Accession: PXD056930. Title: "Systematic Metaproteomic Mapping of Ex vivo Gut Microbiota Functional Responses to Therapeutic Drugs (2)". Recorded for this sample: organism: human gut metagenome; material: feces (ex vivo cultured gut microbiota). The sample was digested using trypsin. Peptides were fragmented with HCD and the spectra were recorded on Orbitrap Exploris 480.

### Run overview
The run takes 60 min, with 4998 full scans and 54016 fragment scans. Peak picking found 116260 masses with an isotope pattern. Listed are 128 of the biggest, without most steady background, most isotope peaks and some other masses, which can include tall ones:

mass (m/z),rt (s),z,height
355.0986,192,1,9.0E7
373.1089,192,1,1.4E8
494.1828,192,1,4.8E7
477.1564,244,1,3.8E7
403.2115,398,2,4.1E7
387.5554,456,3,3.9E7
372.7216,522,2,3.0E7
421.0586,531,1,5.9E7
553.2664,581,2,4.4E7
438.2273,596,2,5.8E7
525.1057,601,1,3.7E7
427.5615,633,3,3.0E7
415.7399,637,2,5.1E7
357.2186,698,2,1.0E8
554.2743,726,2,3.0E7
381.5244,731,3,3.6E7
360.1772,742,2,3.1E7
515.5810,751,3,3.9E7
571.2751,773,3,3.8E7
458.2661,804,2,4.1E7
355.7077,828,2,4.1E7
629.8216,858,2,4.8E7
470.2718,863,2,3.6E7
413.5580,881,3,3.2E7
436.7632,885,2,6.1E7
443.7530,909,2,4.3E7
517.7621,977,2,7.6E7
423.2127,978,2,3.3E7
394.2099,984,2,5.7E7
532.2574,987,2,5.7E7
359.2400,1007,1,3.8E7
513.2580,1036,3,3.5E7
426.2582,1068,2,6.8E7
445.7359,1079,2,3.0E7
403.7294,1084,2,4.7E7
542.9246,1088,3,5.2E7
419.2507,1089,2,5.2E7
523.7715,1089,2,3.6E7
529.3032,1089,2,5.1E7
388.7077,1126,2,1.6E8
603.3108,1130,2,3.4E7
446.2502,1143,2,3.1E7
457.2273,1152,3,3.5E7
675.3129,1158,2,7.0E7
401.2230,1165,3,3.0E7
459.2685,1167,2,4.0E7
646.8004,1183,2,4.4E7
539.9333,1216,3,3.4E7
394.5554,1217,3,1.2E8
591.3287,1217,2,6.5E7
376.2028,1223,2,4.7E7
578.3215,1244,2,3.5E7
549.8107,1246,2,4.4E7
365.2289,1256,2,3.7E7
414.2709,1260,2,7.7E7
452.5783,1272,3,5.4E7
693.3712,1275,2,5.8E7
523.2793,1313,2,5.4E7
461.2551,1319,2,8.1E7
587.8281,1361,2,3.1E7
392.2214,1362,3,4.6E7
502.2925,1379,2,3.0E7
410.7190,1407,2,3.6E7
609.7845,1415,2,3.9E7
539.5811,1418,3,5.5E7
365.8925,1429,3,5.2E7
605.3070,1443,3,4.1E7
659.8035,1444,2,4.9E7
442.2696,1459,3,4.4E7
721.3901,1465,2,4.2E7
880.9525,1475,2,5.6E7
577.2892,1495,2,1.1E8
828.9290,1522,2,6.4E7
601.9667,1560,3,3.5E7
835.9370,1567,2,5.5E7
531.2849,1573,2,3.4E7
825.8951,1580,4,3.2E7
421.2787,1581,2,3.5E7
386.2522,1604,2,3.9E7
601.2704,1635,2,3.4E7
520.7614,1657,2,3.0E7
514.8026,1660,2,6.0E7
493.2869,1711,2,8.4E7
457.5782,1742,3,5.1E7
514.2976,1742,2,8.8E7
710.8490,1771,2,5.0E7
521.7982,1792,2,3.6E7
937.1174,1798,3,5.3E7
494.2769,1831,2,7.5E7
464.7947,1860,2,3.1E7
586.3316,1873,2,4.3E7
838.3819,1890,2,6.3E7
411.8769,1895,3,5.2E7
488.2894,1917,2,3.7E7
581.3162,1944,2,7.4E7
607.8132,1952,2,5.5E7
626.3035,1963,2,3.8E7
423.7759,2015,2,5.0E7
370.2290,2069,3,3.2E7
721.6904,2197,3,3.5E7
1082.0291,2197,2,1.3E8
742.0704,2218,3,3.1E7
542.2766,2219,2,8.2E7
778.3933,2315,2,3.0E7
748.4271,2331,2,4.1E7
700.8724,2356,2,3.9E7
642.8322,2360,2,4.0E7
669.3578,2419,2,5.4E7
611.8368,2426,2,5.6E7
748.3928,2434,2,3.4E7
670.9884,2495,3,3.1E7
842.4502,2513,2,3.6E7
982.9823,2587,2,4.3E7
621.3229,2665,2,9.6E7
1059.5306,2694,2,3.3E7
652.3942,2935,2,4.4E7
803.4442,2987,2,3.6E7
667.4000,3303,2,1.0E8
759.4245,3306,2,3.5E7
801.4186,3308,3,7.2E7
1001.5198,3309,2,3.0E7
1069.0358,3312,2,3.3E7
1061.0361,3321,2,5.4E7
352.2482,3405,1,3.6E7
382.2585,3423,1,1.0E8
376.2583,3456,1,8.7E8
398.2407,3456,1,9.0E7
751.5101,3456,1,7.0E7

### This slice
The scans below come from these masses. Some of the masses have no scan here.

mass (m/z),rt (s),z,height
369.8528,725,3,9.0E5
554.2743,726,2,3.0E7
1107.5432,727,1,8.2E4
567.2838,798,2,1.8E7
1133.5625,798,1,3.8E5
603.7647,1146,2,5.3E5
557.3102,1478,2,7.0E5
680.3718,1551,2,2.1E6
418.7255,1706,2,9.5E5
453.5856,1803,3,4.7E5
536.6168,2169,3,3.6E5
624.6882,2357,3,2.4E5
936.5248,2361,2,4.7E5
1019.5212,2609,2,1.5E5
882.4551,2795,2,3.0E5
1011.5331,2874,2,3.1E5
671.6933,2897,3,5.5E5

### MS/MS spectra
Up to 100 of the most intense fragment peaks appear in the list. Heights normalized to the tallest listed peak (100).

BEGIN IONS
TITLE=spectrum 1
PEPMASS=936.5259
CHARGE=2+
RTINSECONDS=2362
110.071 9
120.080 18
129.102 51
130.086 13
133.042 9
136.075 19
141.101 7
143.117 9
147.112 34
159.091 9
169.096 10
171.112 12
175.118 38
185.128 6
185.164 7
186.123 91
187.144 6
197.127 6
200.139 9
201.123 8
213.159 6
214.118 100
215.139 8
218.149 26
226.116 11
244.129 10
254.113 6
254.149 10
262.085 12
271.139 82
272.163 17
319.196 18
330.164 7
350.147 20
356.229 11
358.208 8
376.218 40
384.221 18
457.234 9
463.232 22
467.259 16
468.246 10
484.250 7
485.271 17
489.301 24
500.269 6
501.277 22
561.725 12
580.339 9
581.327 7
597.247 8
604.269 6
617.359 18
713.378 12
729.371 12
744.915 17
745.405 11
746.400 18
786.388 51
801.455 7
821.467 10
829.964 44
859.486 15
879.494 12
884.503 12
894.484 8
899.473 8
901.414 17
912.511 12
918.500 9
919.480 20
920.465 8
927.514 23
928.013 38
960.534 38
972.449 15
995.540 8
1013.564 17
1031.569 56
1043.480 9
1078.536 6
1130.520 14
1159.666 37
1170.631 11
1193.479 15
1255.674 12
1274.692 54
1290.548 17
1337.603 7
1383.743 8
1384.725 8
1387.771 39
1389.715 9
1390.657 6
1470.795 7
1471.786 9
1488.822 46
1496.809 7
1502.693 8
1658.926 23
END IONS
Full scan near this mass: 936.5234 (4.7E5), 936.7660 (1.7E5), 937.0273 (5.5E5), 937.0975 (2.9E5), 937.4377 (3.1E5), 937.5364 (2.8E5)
Rank 1: NVGLTLDKATLEQLGTAK
ID confidence: confident
Fragment assignments: 129.102 -> y1-H2O; 130.086 -> y1-NH3; 143.117 -> GL-CO internal; 147.112 -> y1; 171.112 -> GL internal; 186.123 -> a2; 187.144 -> LT-CO internal; 197.127 -> LT-H2O internal; 200.139 -> y2-H2O; 201.123 -> y2-NH3; 214.118 -> b2; 215.139 -> LT internal; 218.149 -> y2; 244.129 -> DK internal; 254.113 -> b3-NH3; 271.139 -> b3; 319.196 -> y3; 330.164 -> TLD internal; 356.229 -> a4; 358.208 -> y4-H2O; 376.218 -> y4; 384.221 -> b4; 467.259 -> b5-H2O; 468.246 -> b5-NH3; 485.271 -> b5; 489.301 -> y5; 580.339 -> y11++; 581.327 -> b6-NH3; 617.359 -> y6; 713.378 -> b7; 729.371 -> y7-NH3; 744.915 -> y14++; 746.400 -> y7; 801.455 -> y15++; 829.964 -> y16++; 859.486 -> y8; 879.494 -> y17++; 912.511 -> b9; 927.514 -> prec-H2O++; 928.013 -> prec-NH3++; 960.534 -> y9; 995.540 -> b10-H2O; 1013.564 -> b10; 1031.569 -> y10; 1159.666 -> y11; 1255.674 -> b12; 1274.692 -> y12; 1383.743 -> b13; 1387.771 -> y13; 1470.795 -> y14-H2O; 1471.786 -> y14-NH3; 1488.822 -> y14; 1658.926 -> y16

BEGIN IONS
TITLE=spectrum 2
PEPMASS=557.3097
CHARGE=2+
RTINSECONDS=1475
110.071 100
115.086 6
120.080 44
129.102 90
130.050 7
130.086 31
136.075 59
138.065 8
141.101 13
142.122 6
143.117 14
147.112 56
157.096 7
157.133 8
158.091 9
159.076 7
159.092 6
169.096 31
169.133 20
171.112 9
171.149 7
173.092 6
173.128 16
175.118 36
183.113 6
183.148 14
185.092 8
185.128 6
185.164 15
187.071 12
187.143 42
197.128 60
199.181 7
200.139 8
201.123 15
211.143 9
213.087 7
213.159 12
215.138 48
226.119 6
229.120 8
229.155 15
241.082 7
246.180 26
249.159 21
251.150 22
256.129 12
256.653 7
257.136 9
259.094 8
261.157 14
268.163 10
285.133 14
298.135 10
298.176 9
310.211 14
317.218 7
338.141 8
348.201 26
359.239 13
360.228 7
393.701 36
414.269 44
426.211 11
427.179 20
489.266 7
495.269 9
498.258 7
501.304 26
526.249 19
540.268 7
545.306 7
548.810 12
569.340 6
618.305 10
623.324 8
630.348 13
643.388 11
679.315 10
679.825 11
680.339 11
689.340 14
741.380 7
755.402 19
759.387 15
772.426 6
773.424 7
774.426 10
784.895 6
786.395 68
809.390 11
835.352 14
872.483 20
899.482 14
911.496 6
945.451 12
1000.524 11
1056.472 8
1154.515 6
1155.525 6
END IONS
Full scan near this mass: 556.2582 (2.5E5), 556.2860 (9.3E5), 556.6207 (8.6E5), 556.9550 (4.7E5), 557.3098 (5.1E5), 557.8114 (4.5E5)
Rank 1: ITLPAEEVNK
ID confidence: confident
Fragment assignments: 129.102 -> y1-H2O; 130.086 -> y1-NH3; 147.112 -> y1; 187.143 -> a2; 197.128 -> b2-H2O; 215.138 -> b2; 261.157 -> y2; 310.211 -> b3-H2O; 360.228 -> y3; 393.701 -> y7++; 427.179 -> PAEE internal; 489.266 -> y4; 526.249 -> PAEEV internal; 618.305 -> y5; 689.340 -> y6; 786.395 -> y7; 899.482 -> y8; 1000.524 -> y9
Apparently also in the isolation window: VPLHFQGEEESPAVK [z=3] - 246.180 -> y2; 317.218 -> y3; 414.269 -> y4; 501.304 -> y5; 759.387 -> y7; 945.451 -> y9

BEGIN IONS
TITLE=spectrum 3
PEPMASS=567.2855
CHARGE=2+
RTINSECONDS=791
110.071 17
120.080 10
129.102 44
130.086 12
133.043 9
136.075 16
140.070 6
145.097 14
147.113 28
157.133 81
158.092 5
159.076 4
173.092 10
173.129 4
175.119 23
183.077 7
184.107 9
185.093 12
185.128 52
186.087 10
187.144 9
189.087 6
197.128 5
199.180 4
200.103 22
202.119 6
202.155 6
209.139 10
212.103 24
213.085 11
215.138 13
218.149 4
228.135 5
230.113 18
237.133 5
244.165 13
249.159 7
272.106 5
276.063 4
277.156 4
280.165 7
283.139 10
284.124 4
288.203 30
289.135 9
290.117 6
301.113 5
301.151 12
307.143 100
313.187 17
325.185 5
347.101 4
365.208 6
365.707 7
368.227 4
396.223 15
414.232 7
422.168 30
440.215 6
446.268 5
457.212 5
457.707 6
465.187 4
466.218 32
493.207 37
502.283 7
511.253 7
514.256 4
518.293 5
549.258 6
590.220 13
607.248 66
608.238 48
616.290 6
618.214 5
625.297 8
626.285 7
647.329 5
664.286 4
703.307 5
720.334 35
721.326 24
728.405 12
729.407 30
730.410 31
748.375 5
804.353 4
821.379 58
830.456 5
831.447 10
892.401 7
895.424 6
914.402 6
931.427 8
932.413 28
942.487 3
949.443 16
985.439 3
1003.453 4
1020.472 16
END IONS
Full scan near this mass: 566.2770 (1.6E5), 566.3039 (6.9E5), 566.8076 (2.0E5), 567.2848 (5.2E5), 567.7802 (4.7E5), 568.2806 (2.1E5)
Rank 1: LAQTINADC(+57.02)K
ID confidence: confident
Fragment assignments: 129.102 -> y1-H2O; 130.086 -> y1-NH3; 133.043 -> immonium C(cam); 147.113 -> y1; 157.133 -> a2; 158.092 -> NA-CO internal; 185.128 -> b2; 186.087 -> NA internal; 187.144 -> TI-CO internal; 197.128 -> TI-H2O internal; 200.103 -> AQ internal; 202.119 -> QT-CO internal; 212.103 -> QT-H2O internal; 215.138 -> TI internal; 228.135 -> IN internal; 230.113 -> QT internal; 276.063 -> DC(+57.02) internal; 283.139 -> AQT-H2O internal; 289.135 -> y2-H2O; 290.117 -> y2-NH3; 301.113 -> NAD internal; 301.151 -> AQT internal; 307.143 -> y2; 313.187 -> b3; 347.101 -> ADC(+57.02) internal; 396.223 -> b4-H2O; 414.232 -> b4; 422.168 -> y3; 466.218 -> y8-H2O++; 493.207 -> y4; 590.220 -> y5-NH3; 607.248 -> y5; 703.307 -> y6-NH3; 720.334 -> y6; 804.353 -> y7-NH3; 821.379 -> y7; 931.427 -> y8-H2O; 932.413 -> y8-NH3; 949.443 -> y8; 1003.453 -> y9-NH3; 1020.472 -> y9

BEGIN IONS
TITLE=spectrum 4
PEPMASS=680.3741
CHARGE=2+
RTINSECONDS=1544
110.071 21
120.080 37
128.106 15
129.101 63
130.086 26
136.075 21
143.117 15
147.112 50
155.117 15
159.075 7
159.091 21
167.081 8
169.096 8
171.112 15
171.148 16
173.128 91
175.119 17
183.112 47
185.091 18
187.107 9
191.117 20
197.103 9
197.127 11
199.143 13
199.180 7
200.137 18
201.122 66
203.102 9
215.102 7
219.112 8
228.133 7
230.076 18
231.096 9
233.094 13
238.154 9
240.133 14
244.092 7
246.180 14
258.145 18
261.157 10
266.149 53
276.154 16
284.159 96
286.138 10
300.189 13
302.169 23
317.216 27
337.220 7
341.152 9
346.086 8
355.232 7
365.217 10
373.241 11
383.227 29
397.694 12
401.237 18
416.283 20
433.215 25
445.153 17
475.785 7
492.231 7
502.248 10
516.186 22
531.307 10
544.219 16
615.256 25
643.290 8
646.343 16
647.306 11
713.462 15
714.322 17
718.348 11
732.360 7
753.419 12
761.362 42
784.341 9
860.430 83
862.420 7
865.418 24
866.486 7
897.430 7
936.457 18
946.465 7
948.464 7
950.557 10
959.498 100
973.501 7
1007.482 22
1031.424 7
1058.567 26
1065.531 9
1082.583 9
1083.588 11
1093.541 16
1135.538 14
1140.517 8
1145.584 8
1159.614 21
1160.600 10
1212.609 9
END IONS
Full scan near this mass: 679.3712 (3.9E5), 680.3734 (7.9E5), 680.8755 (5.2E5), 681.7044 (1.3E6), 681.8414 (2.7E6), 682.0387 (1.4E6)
Rank 1: VTTVVVDDDVAVK
ID confidence: confident
Fragment assignments: 129.101 -> y1-H2O; 130.086 -> y1-NH3; 143.117 -> VA-CO internal; 147.112 -> y1; 171.112 -> VA internal; 171.148 -> VV-CO internal; 173.128 -> a2; 183.112 -> b2-H2O; 185.091 -> TT-H2O internal; 187.107 -> VD-CO internal; 199.143 -> VV internal; 201.122 -> b2; 203.102 -> TT internal; 215.102 -> VD internal; 246.180 -> y2; 284.159 -> b3-H2O; 286.138 -> DVA internal; 300.189 -> y3-NH3; 302.169 -> b3; 317.216 -> y3; 346.086 -> DDD internal; 373.241 -> a4; 383.227 -> b4-H2O; 401.237 -> b4; 416.283 -> y4; 445.153 -> VDDD internal; 531.307 -> y5; 646.343 -> y6; 761.362 -> y7; 860.430 -> y8; 959.498 -> y9; 1058.567 -> y10; 1159.614 -> y11

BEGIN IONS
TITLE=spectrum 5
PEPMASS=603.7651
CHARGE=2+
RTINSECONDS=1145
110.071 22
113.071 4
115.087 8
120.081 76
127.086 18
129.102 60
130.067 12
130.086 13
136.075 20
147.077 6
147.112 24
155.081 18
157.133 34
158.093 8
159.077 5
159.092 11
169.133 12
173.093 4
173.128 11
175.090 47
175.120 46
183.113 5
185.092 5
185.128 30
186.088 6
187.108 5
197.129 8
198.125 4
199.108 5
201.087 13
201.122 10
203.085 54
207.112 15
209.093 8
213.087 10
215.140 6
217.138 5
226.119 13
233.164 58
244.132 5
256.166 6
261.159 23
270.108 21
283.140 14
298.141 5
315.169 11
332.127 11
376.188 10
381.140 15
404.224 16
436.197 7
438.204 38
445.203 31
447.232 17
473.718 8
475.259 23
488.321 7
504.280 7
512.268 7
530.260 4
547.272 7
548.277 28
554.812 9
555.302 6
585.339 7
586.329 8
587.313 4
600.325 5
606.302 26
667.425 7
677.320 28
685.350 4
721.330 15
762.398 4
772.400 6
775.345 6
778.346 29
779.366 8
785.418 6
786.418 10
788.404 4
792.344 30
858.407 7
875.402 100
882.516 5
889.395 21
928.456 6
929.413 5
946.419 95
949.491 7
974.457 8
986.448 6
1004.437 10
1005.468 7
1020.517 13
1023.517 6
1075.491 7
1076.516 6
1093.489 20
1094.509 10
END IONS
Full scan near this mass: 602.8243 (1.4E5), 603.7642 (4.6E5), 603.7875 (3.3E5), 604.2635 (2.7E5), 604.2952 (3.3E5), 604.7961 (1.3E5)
Rank 1: MAEPGDMASAAR
ID confidence: confident
Fragment assignments: 158.093 -> y1-NH3; 175.090 -> a2; 175.120 -> y1; 203.085 -> b2; 270.108 -> PGD internal; 298.141 -> AEP internal; 332.127 -> b3; 404.224 -> y4; 438.204 -> y9++; 475.259 -> y5; 606.302 -> y6; 721.330 -> y7; 778.346 -> y8; 875.402 -> y9; 986.448 -> y10-H2O; 1004.437 -> y10; 1075.491 -> y11

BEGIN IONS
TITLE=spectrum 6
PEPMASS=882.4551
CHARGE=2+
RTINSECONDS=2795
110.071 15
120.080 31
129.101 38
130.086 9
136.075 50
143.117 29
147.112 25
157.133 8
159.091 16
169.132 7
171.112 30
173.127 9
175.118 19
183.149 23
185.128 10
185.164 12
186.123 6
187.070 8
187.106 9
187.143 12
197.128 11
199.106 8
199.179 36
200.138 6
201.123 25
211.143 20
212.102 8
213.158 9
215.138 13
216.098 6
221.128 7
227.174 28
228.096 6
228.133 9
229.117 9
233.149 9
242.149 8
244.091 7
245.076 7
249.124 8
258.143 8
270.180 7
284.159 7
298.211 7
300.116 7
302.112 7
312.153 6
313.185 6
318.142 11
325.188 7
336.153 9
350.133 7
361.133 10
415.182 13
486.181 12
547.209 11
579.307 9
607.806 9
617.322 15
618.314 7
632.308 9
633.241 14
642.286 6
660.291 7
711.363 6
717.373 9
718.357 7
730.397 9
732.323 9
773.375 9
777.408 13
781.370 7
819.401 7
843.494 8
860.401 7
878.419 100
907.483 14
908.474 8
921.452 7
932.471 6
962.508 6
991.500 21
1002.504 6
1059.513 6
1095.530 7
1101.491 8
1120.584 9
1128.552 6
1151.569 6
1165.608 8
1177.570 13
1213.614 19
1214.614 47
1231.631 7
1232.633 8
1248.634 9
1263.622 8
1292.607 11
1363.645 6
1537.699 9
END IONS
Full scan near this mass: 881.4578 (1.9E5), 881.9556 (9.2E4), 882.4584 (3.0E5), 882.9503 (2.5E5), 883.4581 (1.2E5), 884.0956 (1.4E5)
Rank 1: GLEDVQNYLINEVQK as its M+2 isotope
ID confidence: probable
Fragment assignments: 129.101 -> y1-H2O; 130.086 -> y1-NH3; 136.075 -> immonium Y; 143.117 -> a2; 147.112 -> y1; 171.112 -> b2; 258.143 -> y2-NH3; 415.182 -> b4; 617.322 -> y5; 730.397 -> y6; 843.494 -> y7; 1120.584 -> y9; 1128.552 -> b10-NH3; 1231.631 -> y10-NH3; 1232.633 -> y10-NH3 13C; 1248.634 -> y10

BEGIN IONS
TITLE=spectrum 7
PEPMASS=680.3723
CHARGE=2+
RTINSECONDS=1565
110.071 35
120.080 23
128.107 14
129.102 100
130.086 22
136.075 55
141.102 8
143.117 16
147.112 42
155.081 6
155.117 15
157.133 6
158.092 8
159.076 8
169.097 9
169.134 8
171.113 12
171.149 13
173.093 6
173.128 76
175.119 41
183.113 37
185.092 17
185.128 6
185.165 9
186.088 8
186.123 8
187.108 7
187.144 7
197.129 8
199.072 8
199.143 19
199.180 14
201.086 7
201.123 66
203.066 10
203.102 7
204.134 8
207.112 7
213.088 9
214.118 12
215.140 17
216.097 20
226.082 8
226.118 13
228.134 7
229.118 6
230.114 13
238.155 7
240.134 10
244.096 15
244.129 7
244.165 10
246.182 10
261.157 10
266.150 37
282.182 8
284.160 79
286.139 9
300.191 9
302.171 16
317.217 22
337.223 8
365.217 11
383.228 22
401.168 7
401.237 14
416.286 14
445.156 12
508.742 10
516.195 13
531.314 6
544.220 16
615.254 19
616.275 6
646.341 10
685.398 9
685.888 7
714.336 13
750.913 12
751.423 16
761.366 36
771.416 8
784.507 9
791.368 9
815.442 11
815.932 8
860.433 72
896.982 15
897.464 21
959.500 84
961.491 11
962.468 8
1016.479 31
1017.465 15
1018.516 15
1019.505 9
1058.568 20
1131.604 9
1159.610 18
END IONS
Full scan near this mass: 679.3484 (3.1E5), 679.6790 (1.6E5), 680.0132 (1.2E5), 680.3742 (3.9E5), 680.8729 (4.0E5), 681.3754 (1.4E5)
The same precursor as scan 4 and at about the same time. Shared peaks include that scan's y4, y5, y6, y7, y8, y9, y10 and y11.
Rank 1: VTTVVVDDDVAVK
ID confidence: confident
Fragment assignments: 129.102 -> y1-H2O; 130.086 -> y1-NH3; 147.112 -> y1; 173.128 -> a2; 183.113 -> b2-H2O; 201.123 -> b2; 246.182 -> y2; 284.160 -> b3-H2O; 286.139 -> DVA internal; 300.191 -> y3-NH3; 302.171 -> b3; 317.217 -> y3; 383.228 -> b4-H2O; 401.168 -> DDVA internal; 401.237 -> b4; 416.286 -> y4; 445.156 -> VDDD internal; 531.314 -> y5; 646.341 -> y6; 761.366 -> y7; 860.433 -> y8; 959.500 -> y9; 1058.568 -> y10; 1159.610 -> y11

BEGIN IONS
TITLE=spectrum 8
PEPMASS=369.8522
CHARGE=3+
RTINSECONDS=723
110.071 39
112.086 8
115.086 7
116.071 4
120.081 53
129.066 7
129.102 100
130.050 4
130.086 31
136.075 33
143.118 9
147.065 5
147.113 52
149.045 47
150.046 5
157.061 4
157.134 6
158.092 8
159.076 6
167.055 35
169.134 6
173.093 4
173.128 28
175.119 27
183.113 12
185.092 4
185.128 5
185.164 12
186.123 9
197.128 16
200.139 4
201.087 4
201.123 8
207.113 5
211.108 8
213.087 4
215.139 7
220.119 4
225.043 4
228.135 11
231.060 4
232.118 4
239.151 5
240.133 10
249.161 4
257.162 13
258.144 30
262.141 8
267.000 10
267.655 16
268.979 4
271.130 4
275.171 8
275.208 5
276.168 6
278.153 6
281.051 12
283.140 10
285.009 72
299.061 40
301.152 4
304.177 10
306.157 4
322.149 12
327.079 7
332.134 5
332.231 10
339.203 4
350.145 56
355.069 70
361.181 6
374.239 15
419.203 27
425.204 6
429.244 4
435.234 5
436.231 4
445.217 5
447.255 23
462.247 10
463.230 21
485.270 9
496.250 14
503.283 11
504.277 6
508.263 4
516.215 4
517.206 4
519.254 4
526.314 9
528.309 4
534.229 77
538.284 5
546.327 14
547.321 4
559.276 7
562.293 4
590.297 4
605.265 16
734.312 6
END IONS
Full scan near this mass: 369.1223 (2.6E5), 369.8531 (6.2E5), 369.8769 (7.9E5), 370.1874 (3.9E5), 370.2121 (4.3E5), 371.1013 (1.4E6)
Rank 1: RFDDAEVQK
ID confidence: confident
Fragment assignments: 112.086 -> immonium R-NH3; 120.081 -> immonium F; 129.102 -> y1-H2O; 130.086 -> y1-NH3; 147.113 -> y1; 257.162 -> y2-H2O; 258.144 -> y2-NH3; 275.171 -> y2; 304.177 -> b2; 374.239 -> y3; 419.203 -> b3; 485.270 -> y4-H2O; 503.283 -> y4; 516.215 -> b4-H2O; 517.206 -> b4-NH3; 534.229 -> b4; 605.265 -> b5; 734.312 -> b6

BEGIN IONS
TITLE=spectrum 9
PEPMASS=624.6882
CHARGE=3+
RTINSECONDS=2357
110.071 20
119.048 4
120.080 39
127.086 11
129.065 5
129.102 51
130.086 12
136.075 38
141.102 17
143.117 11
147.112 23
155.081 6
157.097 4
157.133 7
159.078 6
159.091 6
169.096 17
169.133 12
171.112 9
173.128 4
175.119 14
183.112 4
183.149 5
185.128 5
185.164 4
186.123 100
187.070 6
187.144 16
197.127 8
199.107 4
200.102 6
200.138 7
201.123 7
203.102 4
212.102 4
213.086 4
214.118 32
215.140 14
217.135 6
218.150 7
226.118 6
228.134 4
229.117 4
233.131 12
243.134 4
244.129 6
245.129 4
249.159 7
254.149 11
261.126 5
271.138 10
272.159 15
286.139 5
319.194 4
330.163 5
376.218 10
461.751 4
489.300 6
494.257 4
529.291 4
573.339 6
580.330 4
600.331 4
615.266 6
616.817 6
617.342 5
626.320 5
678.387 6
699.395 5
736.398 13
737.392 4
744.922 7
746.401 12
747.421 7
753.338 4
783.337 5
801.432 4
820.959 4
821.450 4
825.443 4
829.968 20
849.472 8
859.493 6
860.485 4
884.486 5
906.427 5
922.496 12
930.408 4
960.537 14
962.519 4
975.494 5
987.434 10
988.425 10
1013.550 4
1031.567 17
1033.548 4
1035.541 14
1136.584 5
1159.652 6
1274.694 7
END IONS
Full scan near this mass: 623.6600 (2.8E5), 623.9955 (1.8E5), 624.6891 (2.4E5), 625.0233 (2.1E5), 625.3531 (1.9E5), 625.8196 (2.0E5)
Same neutral mass as scan 1, in a different charge state and at about the same time. Recurring here: that scan's y8, y9, y10, y11, y11++, y12, y14++ and y16++.
Rank 1: NVGLTLDKATLEQLGTAK
ID confidence: confident
Fragment assignments: 129.102 -> y1-H2O; 130.086 -> y1-NH3; 147.112 -> y1; 186.123 -> a2; 200.138 -> y2-H2O; 201.123 -> y2-NH3; 214.118 -> b2; 218.150 -> y2; 254.149 -> GLT-H2O internal; 271.138 -> b3; 272.159 -> GLT internal; 319.194 -> y3; 330.163 -> TLD internal; 376.218 -> y4; 489.300 -> y5; 580.330 -> y11++; 600.331 -> y6-NH3; 736.398 -> y14-NH3++; 744.922 -> y14++; 746.401 -> y7; 820.959 -> y16-H2O++; 821.450 -> y16-NH3++; 829.968 -> y16++; 859.493 -> y8; 960.537 -> y9; 1013.550 -> b10; 1031.567 -> y10; 1159.652 -> y11; 1274.694 -> y12

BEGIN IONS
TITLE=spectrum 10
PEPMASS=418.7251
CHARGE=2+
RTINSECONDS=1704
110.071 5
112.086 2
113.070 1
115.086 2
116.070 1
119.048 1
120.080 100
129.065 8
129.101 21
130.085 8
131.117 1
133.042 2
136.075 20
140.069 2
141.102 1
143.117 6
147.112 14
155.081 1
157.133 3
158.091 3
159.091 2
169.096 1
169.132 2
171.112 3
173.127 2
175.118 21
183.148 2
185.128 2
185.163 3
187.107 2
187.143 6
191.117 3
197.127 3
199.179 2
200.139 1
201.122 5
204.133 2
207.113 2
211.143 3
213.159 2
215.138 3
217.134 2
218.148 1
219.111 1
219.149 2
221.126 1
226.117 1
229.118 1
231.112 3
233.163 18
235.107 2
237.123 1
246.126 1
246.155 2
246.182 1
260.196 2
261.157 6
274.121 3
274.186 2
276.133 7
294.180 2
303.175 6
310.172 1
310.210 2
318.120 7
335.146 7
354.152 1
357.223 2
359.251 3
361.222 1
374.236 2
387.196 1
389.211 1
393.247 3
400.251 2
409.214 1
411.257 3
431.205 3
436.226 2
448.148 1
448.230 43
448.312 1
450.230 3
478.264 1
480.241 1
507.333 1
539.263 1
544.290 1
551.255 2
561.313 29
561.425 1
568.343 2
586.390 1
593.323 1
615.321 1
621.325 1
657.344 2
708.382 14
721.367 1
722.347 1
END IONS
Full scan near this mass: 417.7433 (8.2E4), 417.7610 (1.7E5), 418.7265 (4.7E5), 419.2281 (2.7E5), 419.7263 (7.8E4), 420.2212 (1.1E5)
Rank 1: GAFILC(+57.02)R
ID confidence: likely
Fragment assignments: 112.086 -> immonium R-NH3; 120.080 -> immonium F; 129.065 -> b2; 133.042 -> immonium C(cam); 158.091 -> y1-NH3; 175.118 -> y1; 191.117 -> AF-CO internal; 219.111 -> AF internal; 233.163 -> FI-CO internal; 246.126 -> LC(+57.02)-CO internal; 261.157 -> FI internal; 274.121 -> LC(+57.02) internal; 276.133 -> b3; 318.120 -> y2-NH3; 335.146 -> y2; 431.205 -> y3-NH3; 448.230 -> y3; 544.290 -> y4-NH3; 561.313 -> y4; 708.382 -> y5

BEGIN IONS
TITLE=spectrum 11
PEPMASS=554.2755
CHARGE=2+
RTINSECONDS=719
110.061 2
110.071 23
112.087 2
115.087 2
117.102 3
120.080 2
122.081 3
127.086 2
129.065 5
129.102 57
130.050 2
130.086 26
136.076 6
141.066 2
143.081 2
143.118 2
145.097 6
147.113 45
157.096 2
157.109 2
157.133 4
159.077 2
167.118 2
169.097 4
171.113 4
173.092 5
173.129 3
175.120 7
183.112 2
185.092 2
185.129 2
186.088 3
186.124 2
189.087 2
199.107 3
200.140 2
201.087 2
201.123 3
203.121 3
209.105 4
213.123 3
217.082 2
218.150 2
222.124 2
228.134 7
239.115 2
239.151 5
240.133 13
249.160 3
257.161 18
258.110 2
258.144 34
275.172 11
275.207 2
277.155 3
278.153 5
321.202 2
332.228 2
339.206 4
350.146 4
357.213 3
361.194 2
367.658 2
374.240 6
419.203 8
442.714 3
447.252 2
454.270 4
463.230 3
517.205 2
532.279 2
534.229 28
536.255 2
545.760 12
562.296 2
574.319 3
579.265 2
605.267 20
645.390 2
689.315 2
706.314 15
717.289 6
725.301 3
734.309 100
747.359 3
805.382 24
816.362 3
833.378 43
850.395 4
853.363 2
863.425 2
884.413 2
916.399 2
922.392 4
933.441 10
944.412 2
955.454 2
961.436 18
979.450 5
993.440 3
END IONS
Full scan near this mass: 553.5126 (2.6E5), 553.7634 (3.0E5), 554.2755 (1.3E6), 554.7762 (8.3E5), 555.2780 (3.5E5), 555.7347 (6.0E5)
The same neutral mass as scan 8, in a different charge state and at about the same time. The peaks in common include that scan's b3, b4, b5, b6, y1, y2 and y3.
Rank 1: RFDDAEVQK
ID confidence: confident
Fragment assignments: 112.087 -> immonium R-NH3; 120.080 -> immonium F; 129.102 -> y1-H2O; 130.086 -> y1-NH3; 147.113 -> y1; 173.092 -> AE-CO internal; 200.140 -> VQ-CO internal; 201.087 -> AE internal; 228.134 -> VQ internal; 257.161 -> y2-H2O; 258.144 -> y2-NH3; 275.172 -> y2; 357.213 -> y3-NH3; 367.658 -> b6++; 374.240 -> y3; 419.203 -> b3; 517.205 -> b4-NH3; 534.229 -> b4; 545.760 -> prec-NH3++; 574.319 -> y5; 605.267 -> b5; 706.314 -> a6; 717.289 -> b6-NH3; 734.309 -> b6; 805.382 -> a7; 833.378 -> b7; 933.441 -> a8; 944.412 -> b8-NH3; 961.436 -> b8

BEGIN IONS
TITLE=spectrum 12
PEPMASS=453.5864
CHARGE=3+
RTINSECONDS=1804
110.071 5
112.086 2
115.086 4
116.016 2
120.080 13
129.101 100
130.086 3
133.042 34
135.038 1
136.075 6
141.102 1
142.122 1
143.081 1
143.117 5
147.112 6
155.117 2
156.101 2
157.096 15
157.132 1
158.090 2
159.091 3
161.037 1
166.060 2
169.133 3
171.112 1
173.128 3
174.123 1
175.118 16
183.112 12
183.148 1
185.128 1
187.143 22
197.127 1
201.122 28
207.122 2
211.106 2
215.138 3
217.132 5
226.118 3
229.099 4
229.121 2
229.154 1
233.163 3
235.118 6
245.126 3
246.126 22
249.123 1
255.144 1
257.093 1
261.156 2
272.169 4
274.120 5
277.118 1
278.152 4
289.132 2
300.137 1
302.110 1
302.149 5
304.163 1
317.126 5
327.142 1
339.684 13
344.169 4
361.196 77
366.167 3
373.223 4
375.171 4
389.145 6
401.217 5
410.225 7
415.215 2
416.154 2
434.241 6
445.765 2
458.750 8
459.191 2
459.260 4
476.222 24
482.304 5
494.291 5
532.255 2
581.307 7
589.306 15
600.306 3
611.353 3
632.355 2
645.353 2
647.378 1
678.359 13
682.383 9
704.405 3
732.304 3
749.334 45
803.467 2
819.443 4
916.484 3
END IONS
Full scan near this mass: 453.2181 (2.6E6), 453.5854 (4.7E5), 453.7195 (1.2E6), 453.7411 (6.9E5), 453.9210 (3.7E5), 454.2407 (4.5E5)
Rank 1: TLDLPHAEPLPR
ID confidence: probable
Fragment assignments: 110.071 -> immonium H; 112.086 -> immonium R-NH3; 158.090 -> y1-NH3; 175.118 -> y1; 187.143 -> a2; 197.127 -> b2-H2O; 215.138 -> b2; 255.144 -> y2-NH3; 272.169 -> y2; 401.217 -> y7-H2O++; 410.225 -> y7++; 458.750 -> y8++; 482.304 -> y4; 611.353 -> y5; 682.383 -> y6; 819.443 -> y7; 916.484 -> y8

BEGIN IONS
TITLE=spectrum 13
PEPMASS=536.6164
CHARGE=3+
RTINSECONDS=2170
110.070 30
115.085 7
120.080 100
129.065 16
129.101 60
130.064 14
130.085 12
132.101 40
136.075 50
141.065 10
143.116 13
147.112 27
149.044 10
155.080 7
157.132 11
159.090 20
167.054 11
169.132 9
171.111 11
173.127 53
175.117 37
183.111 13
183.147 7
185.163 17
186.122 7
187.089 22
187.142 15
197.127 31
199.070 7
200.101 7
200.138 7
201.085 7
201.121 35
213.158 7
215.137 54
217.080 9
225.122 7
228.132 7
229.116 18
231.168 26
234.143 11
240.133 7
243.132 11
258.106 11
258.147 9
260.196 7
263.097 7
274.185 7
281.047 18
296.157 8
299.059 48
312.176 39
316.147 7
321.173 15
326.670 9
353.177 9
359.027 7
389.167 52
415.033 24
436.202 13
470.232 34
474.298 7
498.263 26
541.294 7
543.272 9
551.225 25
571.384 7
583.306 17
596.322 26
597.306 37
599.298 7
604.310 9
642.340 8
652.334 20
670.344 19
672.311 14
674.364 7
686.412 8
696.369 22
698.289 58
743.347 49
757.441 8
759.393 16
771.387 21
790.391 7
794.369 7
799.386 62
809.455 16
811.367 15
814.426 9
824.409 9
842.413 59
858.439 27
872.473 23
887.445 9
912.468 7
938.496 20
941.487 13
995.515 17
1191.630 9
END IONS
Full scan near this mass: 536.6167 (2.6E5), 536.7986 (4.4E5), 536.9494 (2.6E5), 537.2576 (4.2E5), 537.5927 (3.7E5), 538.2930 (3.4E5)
Rank 1: ELAGAEVELVGLDHR
ID confidence: confident
Fragment assignments: 110.070 -> immonium H; 175.117 -> y1; 200.101 -> AGA internal; 215.137 -> a2; 225.122 -> b2-H2O; 243.132 -> b2; 258.106 -> GAE internal; 296.157 -> b3-H2O; 312.176 -> y2; 353.177 -> b4-H2O; 597.306 -> y5; 696.369 -> y6; 771.387 -> a8; 799.386 -> b8; 809.455 -> y7; 912.468 -> b9; 938.496 -> y8
Apparently also in the isolation window: TRPDLSEIFDDSSK [z=3] - 147.112 -> y1; 234.143 -> y2; 321.173 -> y3; 436.202 -> y4; 470.232 -> b4; 551.225 -> y5; 670.344 -> b6; 698.289 -> y6

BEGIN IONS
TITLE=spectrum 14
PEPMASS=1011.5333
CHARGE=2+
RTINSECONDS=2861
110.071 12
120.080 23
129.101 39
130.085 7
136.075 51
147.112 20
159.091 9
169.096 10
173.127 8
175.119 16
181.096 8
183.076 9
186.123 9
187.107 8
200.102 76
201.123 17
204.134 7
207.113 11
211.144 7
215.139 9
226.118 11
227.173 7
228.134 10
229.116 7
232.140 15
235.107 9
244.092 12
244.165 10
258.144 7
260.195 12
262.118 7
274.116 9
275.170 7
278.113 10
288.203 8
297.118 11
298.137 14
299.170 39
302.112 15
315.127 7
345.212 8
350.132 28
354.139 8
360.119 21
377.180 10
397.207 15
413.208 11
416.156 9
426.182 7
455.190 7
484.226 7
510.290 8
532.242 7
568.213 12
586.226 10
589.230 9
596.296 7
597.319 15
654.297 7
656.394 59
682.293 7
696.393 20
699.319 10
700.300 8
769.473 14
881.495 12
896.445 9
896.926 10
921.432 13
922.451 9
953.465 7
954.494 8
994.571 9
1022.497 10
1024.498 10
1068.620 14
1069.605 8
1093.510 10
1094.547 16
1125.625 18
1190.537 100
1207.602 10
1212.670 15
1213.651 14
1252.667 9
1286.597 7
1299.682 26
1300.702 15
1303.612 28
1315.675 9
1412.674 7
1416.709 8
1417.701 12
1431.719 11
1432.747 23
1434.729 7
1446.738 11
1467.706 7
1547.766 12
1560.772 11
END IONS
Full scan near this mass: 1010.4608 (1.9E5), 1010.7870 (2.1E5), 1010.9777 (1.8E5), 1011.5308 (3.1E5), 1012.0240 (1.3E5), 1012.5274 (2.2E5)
Rank 1: AQVYNFSSGPAMLPAEVLK
ID confidence: probable
Fragment assignments: 120.080 -> immonium F; 129.101 -> y1-H2O; 130.085 -> y1-NH3; 136.075 -> immonium Y; 147.112 -> y1; 183.076 -> b2-NH3; 200.102 -> b2; 226.118 -> GPA internal; 260.195 -> y2; 298.137 -> PAE internal; 299.170 -> b3; 377.180 -> VYN internal; 397.207 -> PAEV internal; 510.290 -> PAEVL internal; 656.394 -> y6; 769.473 -> y7; 1068.620 -> y10; 1125.625 -> y11; 1212.670 -> y12; 1299.682 -> y13; 1446.738 -> y14

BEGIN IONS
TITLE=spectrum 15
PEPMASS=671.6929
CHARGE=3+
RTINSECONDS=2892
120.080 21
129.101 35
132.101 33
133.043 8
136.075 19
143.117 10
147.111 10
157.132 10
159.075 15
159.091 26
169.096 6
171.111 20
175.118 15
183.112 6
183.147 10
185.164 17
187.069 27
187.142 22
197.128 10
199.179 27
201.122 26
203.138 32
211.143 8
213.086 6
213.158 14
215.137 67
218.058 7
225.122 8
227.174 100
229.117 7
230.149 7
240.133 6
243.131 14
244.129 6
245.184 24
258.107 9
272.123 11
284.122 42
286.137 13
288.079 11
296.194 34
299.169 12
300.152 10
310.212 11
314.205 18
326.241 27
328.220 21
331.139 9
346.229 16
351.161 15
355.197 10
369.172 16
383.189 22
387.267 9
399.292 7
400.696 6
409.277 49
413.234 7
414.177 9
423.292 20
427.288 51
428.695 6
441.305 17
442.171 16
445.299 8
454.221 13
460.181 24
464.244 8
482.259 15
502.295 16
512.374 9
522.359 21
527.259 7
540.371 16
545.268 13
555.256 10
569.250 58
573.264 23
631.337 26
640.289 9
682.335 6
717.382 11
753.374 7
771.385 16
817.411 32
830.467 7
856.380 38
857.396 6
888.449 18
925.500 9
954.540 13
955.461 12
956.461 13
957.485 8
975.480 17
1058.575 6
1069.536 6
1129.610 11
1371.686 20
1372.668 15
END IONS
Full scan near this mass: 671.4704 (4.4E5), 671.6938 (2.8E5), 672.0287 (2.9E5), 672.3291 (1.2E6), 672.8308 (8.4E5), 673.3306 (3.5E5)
Rank 1: LGLETKPADLSAWEDIVR
ID confidence: probable
Fragment assignments: 143.117 -> a2; 159.091 -> immonium W; 171.111 -> b2; 175.118 -> y1; 387.267 -> y3; 400.696 -> y6-NH3++; 413.234 -> b4; 502.295 -> y4; 631.337 -> y5; 817.411 -> y6; 888.449 -> y7; 925.500 -> b9; 975.480 -> y8; 1371.686 -> y12

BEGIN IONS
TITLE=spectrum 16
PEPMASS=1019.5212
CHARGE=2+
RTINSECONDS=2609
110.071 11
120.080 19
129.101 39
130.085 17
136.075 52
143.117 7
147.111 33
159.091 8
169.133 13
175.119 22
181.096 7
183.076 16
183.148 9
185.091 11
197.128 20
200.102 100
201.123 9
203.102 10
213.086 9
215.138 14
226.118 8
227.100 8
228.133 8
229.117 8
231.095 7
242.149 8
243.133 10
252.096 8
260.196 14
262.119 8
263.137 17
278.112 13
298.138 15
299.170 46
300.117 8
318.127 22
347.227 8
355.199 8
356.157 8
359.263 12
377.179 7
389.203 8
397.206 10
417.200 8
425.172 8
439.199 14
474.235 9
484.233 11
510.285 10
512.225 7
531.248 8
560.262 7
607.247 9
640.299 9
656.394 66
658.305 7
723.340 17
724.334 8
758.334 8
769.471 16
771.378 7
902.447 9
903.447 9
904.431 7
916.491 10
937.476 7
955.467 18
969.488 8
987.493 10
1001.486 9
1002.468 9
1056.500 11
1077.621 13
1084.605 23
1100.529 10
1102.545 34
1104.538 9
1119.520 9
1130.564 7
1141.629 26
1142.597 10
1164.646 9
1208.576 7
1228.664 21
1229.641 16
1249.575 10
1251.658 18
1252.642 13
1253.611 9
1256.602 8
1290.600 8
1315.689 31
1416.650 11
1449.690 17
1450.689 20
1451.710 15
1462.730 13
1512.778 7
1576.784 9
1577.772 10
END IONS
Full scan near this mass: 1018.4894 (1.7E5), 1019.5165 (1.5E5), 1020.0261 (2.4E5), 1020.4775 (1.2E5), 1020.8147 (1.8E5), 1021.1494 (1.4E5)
Relative to scan 14, the neutral mass is about 15.98 Da heavier. The peaks in common include that scan's b2, b3, y1, y2, y6 and y7. Moved by the same mass: that scan's y10 to 1084.605, y12 to 1228.664, y14 to 1462.730.
Rank 1: AQVYNFSSGPAM(+15.99)LPAEVLK
ID confidence: confident
Fragment assignments: 120.080 -> immonium F; 129.101 -> y1-H2O; 130.085 -> y1-NH3; 136.075 -> immonium Y; 147.111 -> y1; 183.076 -> b2-NH3; 200.102 -> b2; 226.118 -> GPA internal; 260.196 -> y2; 298.138 -> PAE internal; 299.170 -> b3; 359.263 -> y3; 377.179 -> VYN internal; 397.206 -> PAEV internal; 510.285 -> PAEVL internal; 656.394 -> y6; 723.340 -> b6; 769.471 -> y7; 1077.621 -> y11-CH4SO; 1084.605 -> y10; 1141.629 -> y11; 1228.664 -> y12; 1315.689 -> y13; 1462.730 -> y14; 1576.784 -> y15

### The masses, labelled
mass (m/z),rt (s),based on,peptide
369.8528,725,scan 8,RFDDAEVQK
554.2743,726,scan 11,RFDDAEVQK
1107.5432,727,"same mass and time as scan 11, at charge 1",RFDDAEVQK
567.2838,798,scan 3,LAQTINADC(+57.02)K
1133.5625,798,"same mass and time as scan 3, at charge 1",LAQTINADC(+57.02)K
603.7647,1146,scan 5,MAEPGDMASAAR
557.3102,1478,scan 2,ITLPAEEVNK
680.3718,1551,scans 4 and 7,VTTVVVDDDVAVK
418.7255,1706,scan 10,GAFILC(+57.02)R (uncertain)
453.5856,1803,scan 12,TLDLPHAEPLPR
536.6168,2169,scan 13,ELAGAEVELVGLDHR
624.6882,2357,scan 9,NVGLTLDKATLEQLGTAK
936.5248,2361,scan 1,NVGLTLDKATLEQLGTAK
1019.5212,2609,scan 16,AQVYNFSSGPAM(+15.99)LPAEVLK
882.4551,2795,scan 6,GLEDVQNYLINEVQK as its M+2 isotope
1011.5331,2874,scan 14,AQVYNFSSGPAMLPAEVLK
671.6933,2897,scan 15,LGLETKPADLSAWEDIVR